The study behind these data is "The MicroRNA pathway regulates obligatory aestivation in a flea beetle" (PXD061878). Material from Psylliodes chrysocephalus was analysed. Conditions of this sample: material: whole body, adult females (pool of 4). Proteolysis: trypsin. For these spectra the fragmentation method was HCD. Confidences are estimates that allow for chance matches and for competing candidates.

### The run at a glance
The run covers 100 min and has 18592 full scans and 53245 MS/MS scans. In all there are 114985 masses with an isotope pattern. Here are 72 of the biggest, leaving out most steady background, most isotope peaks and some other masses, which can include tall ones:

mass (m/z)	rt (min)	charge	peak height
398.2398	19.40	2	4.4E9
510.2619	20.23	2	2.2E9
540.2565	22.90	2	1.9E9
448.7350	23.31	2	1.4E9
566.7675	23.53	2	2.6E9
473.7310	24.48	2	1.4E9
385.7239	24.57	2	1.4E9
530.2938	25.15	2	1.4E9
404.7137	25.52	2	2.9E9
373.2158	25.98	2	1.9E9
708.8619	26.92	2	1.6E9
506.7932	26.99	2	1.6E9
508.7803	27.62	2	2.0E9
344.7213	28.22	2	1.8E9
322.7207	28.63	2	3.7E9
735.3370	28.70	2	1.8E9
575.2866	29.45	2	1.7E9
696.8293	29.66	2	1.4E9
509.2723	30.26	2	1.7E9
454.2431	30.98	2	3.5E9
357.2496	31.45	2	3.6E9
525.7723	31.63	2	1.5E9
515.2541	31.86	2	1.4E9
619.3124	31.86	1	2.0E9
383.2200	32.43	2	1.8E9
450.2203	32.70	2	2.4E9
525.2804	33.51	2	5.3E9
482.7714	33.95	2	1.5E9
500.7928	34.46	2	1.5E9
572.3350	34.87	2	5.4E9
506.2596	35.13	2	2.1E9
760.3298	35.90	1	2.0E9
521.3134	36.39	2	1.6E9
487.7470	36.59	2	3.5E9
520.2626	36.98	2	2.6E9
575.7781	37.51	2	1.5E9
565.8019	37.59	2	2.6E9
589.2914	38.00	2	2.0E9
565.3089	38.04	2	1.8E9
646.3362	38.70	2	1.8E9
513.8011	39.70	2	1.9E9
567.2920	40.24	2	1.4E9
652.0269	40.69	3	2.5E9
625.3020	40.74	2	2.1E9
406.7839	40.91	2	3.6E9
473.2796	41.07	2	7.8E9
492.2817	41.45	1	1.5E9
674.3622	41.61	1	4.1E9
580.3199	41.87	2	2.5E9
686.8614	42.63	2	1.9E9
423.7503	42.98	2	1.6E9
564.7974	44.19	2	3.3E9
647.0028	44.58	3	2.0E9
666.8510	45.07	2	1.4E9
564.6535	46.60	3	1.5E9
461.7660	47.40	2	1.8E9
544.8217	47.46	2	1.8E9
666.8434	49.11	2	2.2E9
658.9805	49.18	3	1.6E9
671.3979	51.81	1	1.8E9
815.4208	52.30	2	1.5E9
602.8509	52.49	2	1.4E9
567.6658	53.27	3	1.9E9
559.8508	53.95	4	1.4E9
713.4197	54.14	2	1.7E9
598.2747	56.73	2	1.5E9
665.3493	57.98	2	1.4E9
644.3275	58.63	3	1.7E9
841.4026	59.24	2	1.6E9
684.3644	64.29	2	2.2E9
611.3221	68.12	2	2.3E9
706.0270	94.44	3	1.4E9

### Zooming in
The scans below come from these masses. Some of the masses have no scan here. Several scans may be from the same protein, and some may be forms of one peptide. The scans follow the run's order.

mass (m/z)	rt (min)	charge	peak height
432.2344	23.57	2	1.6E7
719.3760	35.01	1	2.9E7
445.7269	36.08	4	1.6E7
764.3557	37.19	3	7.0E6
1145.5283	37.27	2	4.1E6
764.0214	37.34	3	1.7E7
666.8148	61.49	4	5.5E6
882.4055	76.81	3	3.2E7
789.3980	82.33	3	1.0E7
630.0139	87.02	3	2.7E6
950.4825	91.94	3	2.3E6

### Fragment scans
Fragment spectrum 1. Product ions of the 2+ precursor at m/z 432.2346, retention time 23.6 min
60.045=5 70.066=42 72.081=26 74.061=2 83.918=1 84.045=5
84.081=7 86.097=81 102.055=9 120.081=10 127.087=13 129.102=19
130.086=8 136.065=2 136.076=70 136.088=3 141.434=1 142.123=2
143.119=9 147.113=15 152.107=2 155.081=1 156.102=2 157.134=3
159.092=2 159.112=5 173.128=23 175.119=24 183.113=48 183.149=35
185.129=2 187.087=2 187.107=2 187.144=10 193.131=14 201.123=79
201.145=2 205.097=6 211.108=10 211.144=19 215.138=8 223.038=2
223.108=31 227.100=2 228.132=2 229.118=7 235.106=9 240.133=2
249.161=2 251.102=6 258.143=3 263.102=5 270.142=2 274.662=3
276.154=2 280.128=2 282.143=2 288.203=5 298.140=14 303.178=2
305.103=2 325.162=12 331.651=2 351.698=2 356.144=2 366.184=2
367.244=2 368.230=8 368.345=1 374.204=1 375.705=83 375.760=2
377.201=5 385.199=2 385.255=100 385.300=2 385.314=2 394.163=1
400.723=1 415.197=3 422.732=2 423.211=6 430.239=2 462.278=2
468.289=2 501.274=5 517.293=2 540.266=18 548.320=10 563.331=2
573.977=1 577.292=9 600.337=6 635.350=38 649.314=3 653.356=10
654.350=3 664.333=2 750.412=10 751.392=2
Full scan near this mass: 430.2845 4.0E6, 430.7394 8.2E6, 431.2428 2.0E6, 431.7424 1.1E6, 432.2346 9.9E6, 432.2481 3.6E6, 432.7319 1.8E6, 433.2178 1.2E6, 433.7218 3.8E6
Peaks accounted for: 385.255 [y3]; 86.097 [imm(L/I)]; 201.123 [a2]; 136.076 [imm(Y)]; 70.066 [imm(P)]; 635.350 [y5]; 183.149 [int. PL-CO]; 223.108 [int. SY-CO]; 72.081 [imm(V)]; 175.119 [y1]; 211.144 [int. PL]; 298.140 [b3-H2O]; 211.108 [b2-H2O]; 548.320 [y4]; 102.055 [a1]; 368.230 [y3-NH3]; 229.118 [b2]; 251.102 [int. SY]; 84.045 [imm(E-H2O)]; 159.112 [int. VS-CO]; 60.045 [imm(S)]; 288.203 [y2]; 274.662 [y4^2]; 187.107 [int. VS]; 367.244 [y3-H2O]; 374.204 [int. YPL]
Hits:
1. EVSYPLR 0.80
From: Failed axon connections (PSYICH_LOCUS10171, A0A9P0D4A9), if the peptide is right

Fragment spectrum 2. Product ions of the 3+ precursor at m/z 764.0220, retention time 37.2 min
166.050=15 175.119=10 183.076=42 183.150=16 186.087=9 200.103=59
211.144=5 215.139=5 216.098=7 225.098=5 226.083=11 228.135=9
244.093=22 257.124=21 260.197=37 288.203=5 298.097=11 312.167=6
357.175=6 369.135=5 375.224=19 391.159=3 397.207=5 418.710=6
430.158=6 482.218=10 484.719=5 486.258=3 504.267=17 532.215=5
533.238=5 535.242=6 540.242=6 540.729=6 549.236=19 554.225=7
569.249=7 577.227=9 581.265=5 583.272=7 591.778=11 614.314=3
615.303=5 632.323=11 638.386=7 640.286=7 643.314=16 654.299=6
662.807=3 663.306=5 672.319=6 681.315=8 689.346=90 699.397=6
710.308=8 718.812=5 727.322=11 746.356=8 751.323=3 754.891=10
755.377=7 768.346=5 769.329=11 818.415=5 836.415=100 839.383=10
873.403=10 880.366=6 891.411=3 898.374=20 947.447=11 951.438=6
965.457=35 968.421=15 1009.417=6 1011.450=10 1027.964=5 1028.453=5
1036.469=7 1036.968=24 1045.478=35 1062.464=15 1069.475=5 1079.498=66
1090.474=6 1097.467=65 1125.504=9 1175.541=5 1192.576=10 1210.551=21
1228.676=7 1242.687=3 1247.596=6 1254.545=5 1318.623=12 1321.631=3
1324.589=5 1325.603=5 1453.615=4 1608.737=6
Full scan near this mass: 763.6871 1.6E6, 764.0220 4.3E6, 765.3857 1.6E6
Peaks accounted for: 836.415 [y7]; 689.346 [y6]; 1079.498 [y9]; 1097.467 [b11]; 200.103 [b2]; 183.076 [b2-NH3]; 260.197 [y2]; 965.457 [y8]; 1045.478 [y19^2]; 1036.968 [y19-NH3^2]; 244.093 [int. NE]; 257.124 [b3]; 1210.551 [b12]; 549.236 [b11^2]; 375.224 [y3]; 504.267 [y4]; 968.421 [b10]; 1062.464 [y9-NH3]; 727.322 [b14^2]; 947.447 [y8-H2O]; 632.323 [y5]; 226.083 [int. NE-H2O]; 839.383 [b9]; 873.403 [y15^2]; 1192.576 [y10]; 186.087 [int. QG]; 228.135 [int. IN]; 681.315 [b7]; 216.098 [int. NE-CO]; 1036.469 [y19-H2O^2]; 672.319 [y6-NH3]; 951.438 [y17^2]; 418.710 [y7^2]; 540.729 [b11-NH3^2]; 1608.737 [y14]; 430.158 [int. GQED]; 357.175 [int. EIN]; 615.303 [y5-NH3]; 768.346 [b8]; 663.306 [b7-H2O]; 1069.475 [a11]; 484.719 [b10^2]; 718.812 [b14-NH3^2]; 225.098 [int. HS]; 1325.603 [b13 isotope]; 1324.589 [b13]; 662.807 [b13^2]; 1321.631 [y11]; 614.314 [y5-H2O]; 391.159 [int. NEF]; 486.258 [y4-H2O]; 751.323 [b8-NH3]
Hits:
1. AQGMGVHSAEEINEFGQEDLK selected as M+1 0.99
From: Failed axon connections (PSYICH_LOCUS10171, A0A9P0D4A9)

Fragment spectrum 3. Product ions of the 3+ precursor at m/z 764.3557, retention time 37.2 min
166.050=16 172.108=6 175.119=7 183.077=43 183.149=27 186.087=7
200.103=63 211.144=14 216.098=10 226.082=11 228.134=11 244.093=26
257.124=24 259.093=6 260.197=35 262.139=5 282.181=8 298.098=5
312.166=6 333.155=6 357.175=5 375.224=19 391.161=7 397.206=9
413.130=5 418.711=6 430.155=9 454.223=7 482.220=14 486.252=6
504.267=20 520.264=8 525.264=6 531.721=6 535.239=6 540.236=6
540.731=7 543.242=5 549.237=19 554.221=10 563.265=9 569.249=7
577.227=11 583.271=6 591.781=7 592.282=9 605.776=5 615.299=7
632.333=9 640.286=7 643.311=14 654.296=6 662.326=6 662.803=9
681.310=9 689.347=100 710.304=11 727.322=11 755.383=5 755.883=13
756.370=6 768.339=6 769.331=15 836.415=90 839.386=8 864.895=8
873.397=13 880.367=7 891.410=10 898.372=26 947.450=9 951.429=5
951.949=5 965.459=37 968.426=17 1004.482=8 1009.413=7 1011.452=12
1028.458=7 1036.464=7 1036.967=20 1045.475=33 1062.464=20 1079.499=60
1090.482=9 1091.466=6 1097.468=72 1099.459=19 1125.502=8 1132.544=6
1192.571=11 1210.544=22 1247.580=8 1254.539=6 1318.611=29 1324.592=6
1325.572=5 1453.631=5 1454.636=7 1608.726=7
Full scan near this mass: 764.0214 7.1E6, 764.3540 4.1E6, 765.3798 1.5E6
Peaks accounted for: 689.347 [y6]; 836.415 [y7]; 1097.468 [b11]; 200.103 [b2]; 1079.499 [y9]; 183.077 [b2-NH3]; 965.459 [y8]; 260.197 [y2]; 1045.475 [y19^2]; 244.093 [int. NE]; 257.124 [b3]; 1210.544 [b12]; 504.267 [y4]; 1036.967 [y19-NH3^2]; 1062.464 [y9-NH3]; 549.237 [b11^2]; 375.224 [y3]; 968.426 [b10]; 873.397 [y15^2]; 226.082 [int. NE-H2O]; 727.322 [b14^2]; 228.134 [int. IN]; 1192.571 [y10]; 216.098 [int. NE-CO]; 632.333 [y5]; 662.803 [b13^2]; 430.155 [int. GQED]; 681.310 [b7]; 947.450 [y8-H2O]; 864.895 [y15-NH3^2]; 839.386 [b9]; 391.161 [int. NEF]; 615.299 [y5-NH3]; 186.087 [int. QG]; 540.731 [b11-NH3^2]; 1036.464 [y19-H2O^2]; 1608.726 [y14]; 1454.636 [b14 isotope]; 418.711 [y7^2]; 654.296 [b13-NH3^2]; 333.155 [int. FGQ]; 1324.592 [b13]; 172.108 [a2]; 768.339 [b8]; 540.236 [b11-H2O^2]; 259.093 [int. EE]; 486.252 [y4-H2O]; 1453.631 [b14]; 357.175 [int. EIN]; 605.776 [b12^2]
Hits:
1. AQGMGVHSAEEINEFGQEDLK selected as M+2 0.99
From: Failed axon connections (PSYICH_LOCUS10171, A0A9P0D4A9)

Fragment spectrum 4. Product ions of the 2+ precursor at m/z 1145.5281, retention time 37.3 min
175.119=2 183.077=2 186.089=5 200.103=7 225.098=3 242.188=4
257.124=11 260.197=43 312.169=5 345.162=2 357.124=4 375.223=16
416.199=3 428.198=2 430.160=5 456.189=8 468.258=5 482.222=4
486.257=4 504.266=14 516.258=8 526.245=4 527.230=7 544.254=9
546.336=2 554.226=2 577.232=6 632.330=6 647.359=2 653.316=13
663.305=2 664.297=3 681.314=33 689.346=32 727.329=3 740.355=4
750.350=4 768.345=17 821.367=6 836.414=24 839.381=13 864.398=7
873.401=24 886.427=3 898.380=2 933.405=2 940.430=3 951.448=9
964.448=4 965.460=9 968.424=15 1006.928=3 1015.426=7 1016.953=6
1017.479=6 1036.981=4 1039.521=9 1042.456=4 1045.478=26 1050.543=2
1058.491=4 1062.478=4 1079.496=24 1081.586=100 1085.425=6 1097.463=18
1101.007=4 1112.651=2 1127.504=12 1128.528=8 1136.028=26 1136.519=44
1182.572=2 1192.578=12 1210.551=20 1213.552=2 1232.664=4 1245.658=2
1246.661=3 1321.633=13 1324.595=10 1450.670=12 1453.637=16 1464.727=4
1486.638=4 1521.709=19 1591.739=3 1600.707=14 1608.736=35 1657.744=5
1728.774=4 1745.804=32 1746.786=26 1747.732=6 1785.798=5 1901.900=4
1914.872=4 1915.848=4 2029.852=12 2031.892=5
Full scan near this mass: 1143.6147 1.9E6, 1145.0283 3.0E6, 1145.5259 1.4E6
Peaks accounted for: 1136.519 [p-NH3^2]; 260.197 [y2]; 1608.736 [y14]; 681.314 [b7]; 689.346 [y6]; 1745.804 [y15]; 1136.028 [p-H2O^2]; 1045.478 [y19^2]; 873.401 [y15^2]; 836.414 [y7]; 1079.496 [y9]; 1210.551 [b12]; 1521.709 [y13]; 1097.463 [b11]; 768.345 [b8]; 375.223 [y3]; 1453.637 [b14]; 968.424 [b10]; 504.266 [y4]; 1600.707 [b15]; 839.381 [b9]; 1321.633 [y11]; 653.316 [a7]; 2029.852 [b19]; 1192.578 [y10]; 1450.670 [y12]; 257.124 [b3]; 1324.595 [b13]; 965.460 [y8]; 951.448 [y17^2]; 544.254 [b6]; 516.258 [a6]; 864.398 [y15-H2O^2]; 527.230 [b6-NH3]; 1015.426 [b19^2]; 200.103 [b2]; 821.367 [b9-H2O]; 632.330 [y5]; 1785.798 [b17]; 430.160 [int. GQED]; 186.089 [int. QG]; 486.257 [y4-H2O]; 526.245 [b6-H2O]; 1062.478 [y9-NH3]; 242.188 [y2-H2O]; 1901.900 [y17]; 1728.774 [y15-NH3]; 740.355 [a8]; 727.329 [b14^2]; 940.430 [a10]; 225.098 [int. HS]; 183.077 [b2-NH3]; 663.305 [b7-H2O]
Hits:
1. AQGMGVHSAEEINEFGQEDLK selected as M+1 0.99
From: Failed axon connections (PSYICH_LOCUS10171, A0A9P0D4A9)

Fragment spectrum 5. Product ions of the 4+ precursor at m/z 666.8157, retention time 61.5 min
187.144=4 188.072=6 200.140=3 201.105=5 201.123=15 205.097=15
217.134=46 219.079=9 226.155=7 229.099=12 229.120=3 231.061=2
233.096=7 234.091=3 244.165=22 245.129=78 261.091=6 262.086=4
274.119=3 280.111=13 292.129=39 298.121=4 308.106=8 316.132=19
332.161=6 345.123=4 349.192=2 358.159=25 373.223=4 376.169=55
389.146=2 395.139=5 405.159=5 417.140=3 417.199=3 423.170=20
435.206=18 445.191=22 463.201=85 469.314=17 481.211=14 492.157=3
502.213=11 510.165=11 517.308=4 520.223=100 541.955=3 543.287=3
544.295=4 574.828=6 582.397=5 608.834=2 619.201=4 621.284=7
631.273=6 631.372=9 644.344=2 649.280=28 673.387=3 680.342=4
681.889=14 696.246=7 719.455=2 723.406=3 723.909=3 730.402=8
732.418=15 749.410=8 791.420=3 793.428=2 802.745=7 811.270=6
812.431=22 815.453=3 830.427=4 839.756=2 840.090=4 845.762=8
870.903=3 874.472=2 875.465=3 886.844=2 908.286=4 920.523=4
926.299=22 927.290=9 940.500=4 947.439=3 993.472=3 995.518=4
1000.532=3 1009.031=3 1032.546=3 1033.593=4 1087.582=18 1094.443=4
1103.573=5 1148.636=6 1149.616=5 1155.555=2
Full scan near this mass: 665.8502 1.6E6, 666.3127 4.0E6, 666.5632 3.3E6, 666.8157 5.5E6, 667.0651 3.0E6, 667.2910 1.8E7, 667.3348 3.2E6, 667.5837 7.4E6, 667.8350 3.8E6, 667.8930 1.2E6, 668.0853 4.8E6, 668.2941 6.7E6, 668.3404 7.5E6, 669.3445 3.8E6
Peaks accounted for: 244.165 [y2]; 812.431 [y14^2]; 926.299 [b7]; 469.314 [y4]; 732.418 [y13^2]; 681.889 [y12^2]; 280.111 [a2]; 510.165 [b4]; 631.372 [y11^2]; 308.106 [b2]; 226.155 [y2-H2O]; 696.246 [b5]; 1148.636 [y10]; 811.270 [b6]; 574.828 [y10^2]; 582.397 [y5]; 395.139 [b3]; 920.523 [y8]; 517.308 [y9^2]; 908.286 [b7-H2O]; 492.157 [b4-H2O]; 723.909 [y13-NH3^2]; 417.140 [int. DWD]; 723.406 [y13-H2O^2]; 541.955 [y14^3]; 673.387 [y12-NH3^2]; 389.146 [int. SDW]; 719.455 [y6]
Hits:
1. C[Carbamidomethyl]FSDWDDIC[Carbamidomethyl]TTLDLNSHLPKPK selected as M+2 0.99
From: Failed axon connections (PSYICH_LOCUS10171, A0A9P0D4A9)

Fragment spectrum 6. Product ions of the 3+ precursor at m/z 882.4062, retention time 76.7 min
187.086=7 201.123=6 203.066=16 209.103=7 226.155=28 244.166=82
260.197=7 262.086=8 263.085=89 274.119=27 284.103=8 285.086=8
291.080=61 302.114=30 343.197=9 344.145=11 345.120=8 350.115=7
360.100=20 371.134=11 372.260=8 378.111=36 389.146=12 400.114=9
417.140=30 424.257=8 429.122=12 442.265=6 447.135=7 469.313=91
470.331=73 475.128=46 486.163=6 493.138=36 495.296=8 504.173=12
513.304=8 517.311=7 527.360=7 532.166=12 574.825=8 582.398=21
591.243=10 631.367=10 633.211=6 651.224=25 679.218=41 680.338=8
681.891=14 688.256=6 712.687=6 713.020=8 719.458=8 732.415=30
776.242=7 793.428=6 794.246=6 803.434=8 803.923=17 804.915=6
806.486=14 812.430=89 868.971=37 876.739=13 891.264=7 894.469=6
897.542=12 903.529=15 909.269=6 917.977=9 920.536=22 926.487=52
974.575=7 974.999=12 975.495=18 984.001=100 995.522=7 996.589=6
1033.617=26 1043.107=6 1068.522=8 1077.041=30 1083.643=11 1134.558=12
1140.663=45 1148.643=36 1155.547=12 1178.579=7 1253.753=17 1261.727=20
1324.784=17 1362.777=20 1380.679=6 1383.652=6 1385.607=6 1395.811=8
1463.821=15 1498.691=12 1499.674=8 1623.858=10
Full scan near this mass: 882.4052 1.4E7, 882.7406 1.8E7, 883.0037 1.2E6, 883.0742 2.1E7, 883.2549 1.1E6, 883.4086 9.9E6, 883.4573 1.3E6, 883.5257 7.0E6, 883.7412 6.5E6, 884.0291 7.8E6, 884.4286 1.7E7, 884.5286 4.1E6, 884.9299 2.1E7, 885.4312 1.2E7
Peaks accounted for: 984.001 [y17^2]; 469.313 [y4]; 263.085 [a2]; 812.430 [y14^2]; 244.166 [y2]; 291.080 [b2]; 926.487 [y16^2]; 475.128 [b4-H2O]; 679.218 [b5]; 868.971 [y15^2]; 378.111 [b3]; 1148.643 [y10]; 493.138 [b4]; 302.114 [int. DW]; 417.140 [int. DWD]; 1077.041 [y18^2]; 732.415 [y13^2]; 226.155 [y2-H2O]; 274.119 [int. DW-CO]; 1033.617 [y9]; 651.224 [a5]; 920.536 [y8]; 582.398 [y5]; 1261.727 [y11]; 360.100 [b3-H2O]; 1362.777 [y12]; 975.495 [y17-NH3^2]; 803.923 [y14-NH3^2]; 203.066 [int. SD]; 1463.821 [y13]; 806.486 [y7]; 681.891 [y12^2]; 532.166 [int. DWDD]; 389.146 [int. SDW]; 504.173 [int. SDWD]; 974.999 [y17-H2O^2]; 1134.558 [y19^2]; 371.134 [int. SDW-H2O]; 344.145 [int. DDI]; 1623.858 [y14]; 631.367 [y11^2]; 917.977 [y16-NH3^2]; 372.260 [y3]; 1068.522 [y18-NH3^2]; 719.458 [y6]; 574.825 [y10^2]; 262.086 [int. C[Carbamidomethyl]T]; 350.115 [a3]; 517.311 [y9^2]; 891.264 [b7-H2O]; 776.242 [b6-H2O]; 794.246 [b6]; 909.269 [b7]
Hits:
1. C[Pyro-carbamidomethyl]FSDWDDIC[Carbamidomethyl]TTLDLNSHLPKPK 0.75
From: Failed axon connections (PSYICH_LOCUS10171, A0A9P0D4A9), if the peptide is right

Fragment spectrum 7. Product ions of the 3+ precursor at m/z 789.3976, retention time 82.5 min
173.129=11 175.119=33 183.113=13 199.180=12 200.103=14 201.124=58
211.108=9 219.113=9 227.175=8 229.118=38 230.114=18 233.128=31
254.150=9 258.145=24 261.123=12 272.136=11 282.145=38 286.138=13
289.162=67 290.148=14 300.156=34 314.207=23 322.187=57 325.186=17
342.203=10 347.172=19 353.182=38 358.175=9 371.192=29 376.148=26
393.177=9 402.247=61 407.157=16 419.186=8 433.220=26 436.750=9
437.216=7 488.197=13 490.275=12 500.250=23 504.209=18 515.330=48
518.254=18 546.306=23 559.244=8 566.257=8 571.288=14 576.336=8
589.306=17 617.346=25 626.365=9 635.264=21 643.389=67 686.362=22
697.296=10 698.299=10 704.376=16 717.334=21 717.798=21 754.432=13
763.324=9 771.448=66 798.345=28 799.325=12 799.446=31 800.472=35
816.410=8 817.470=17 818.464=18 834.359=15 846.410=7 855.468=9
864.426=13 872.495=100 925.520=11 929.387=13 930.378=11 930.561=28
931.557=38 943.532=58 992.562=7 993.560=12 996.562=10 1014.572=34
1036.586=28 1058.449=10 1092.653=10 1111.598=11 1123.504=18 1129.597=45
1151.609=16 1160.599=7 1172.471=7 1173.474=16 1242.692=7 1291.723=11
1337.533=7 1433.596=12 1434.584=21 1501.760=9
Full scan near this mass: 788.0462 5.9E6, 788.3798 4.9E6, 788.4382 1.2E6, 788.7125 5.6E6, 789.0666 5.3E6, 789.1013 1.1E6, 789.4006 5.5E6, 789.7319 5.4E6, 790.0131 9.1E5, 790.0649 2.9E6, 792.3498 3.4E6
Peaks accounted for: none
Hits: none found
Part of the spectrum fits: EVAAFAQFGSDLDAATQQLLNR (3+), giving 175.119 [y1]; 229.118 [b2]; 289.162 [y2]; 300.156 [b3]; 371.192 [b4]; 402.247 [y3]; 515.330 [y4]; 643.389 [y5]; 771.448 [y6]; 864.426 [b8]; 872.495 [y7]; 943.532 [y8]; 1014.572 [y9]; 1123.504 [b11]; 1129.597 [y10]; 1501.760 [y14]

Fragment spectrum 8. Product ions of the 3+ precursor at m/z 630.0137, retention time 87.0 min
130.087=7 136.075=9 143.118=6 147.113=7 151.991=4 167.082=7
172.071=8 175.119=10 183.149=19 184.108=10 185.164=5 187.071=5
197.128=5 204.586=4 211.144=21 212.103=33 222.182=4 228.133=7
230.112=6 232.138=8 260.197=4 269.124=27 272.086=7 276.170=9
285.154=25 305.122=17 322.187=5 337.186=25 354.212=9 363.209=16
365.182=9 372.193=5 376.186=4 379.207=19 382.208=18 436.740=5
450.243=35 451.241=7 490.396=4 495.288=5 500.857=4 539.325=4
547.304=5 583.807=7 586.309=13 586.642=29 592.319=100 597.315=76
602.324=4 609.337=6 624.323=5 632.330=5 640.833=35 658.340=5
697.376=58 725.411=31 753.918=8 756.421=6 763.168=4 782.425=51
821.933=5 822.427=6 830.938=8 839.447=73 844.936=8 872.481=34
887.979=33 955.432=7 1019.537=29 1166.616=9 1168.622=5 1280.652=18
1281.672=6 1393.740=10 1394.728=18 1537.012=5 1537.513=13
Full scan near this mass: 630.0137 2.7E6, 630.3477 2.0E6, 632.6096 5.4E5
Peaks accounted for: 592.319 [y15^3]; 597.315 [y5]; 839.447 [y14^2]; 697.376 [y11^2]; 782.425 [y13^2]; 450.243 [y4]; 640.833 [y10^2]; 872.481 [y7]; 212.103 [int. PN]; 887.979 [y15^2]; 725.411 [y6]; 1019.537 [y8]; 269.124 [int. PNG]; 285.154 [int. NGI]; 211.144 [b2]; 379.207 [y3]; 183.149 [a2]; 382.208 [b4]; 1280.652 [y10]; 363.209 [y6^2]; 175.119 [y1]; 1393.740 [y11]; 184.108 [int. PN-CO]; 354.212 [a4]; 276.170 [int. FK]; 1166.616 [y9]; 365.182 [b4-NH3]; 172.071 [int. NG]; 232.138 [y2]; 753.918 [y12^2]; 830.938 [y14-NH3^2]; 583.807 [y9^2]; 228.133 [int. LN]; 609.337 [int. PNGILN]; 495.288 [b5]; 632.330 [y10-NH3^2]; 436.740 [y7^2]
Hits:
1. IPNGILNFFFKFAFGR 0.99
From: Failed axon connections (PSYICH_LOCUS10171, A0A9P0D4A9)

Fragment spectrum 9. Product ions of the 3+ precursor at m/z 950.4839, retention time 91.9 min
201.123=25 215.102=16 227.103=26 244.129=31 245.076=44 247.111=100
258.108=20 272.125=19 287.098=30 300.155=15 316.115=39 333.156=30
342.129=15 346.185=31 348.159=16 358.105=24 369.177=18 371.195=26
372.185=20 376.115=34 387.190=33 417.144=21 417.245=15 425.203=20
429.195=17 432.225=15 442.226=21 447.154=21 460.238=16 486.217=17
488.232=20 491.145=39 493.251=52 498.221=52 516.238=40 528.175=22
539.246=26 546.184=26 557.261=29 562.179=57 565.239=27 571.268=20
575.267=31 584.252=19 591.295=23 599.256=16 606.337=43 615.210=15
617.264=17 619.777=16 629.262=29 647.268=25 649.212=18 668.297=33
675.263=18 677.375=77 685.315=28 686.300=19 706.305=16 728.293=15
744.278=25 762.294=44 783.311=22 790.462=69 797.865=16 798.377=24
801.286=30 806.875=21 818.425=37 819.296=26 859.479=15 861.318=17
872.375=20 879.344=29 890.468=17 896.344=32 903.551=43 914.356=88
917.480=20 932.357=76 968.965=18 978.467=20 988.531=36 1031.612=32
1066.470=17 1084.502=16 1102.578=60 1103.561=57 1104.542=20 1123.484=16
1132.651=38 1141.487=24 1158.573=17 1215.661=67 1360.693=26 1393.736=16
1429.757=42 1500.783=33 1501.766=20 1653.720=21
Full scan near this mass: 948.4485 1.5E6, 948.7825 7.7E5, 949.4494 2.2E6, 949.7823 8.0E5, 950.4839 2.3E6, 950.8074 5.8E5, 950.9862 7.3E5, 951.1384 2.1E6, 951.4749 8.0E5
Peaks accounted for: none
Hits: no confident match

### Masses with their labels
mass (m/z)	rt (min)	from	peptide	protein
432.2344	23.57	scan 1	EVSYPLR (uncertain)	Failed axon connections (A0A9P0D4A9), if the peptide is right
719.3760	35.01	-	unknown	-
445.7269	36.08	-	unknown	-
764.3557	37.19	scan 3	AQGMGVHSAEEINEFGQEDLK selected as M+2	Failed axon connections (A0A9P0D4A9)
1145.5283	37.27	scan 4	AQGMGVHSAEEINEFGQEDLK selected as M+1	Failed axon connections (A0A9P0D4A9)
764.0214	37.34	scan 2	AQGMGVHSAEEINEFGQEDLK selected as M+1	Failed axon connections (A0A9P0D4A9)
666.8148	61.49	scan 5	C[Carbamidomethyl]FSDWDDIC[Carbamidomethyl]TTLDLNSHLPKPK selected as M+2	Failed axon connections (A0A9P0D4A9)
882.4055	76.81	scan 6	C[Pyro-carbamidomethyl]FSDWDDIC[Carbamidomethyl]TTLDLNSHLPKPK (uncertain)	Failed axon connections (A0A9P0D4A9), if the peptide is right
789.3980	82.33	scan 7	unknown	-
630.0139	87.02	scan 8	IPNGILNFFFKFAFGR	Failed axon connections (A0A9P0D4A9)
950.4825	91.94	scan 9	unknown	-

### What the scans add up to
- Scans 2, 3, 4, 5 and 8: 3 peptides of Failed axon connections (PSYICH_LOCUS10171, A0A9P0D4A9). These scans cover residues 192-207, 218-238 and 302-323 of its 377 residues. Scans 1 and 6 may belong here too.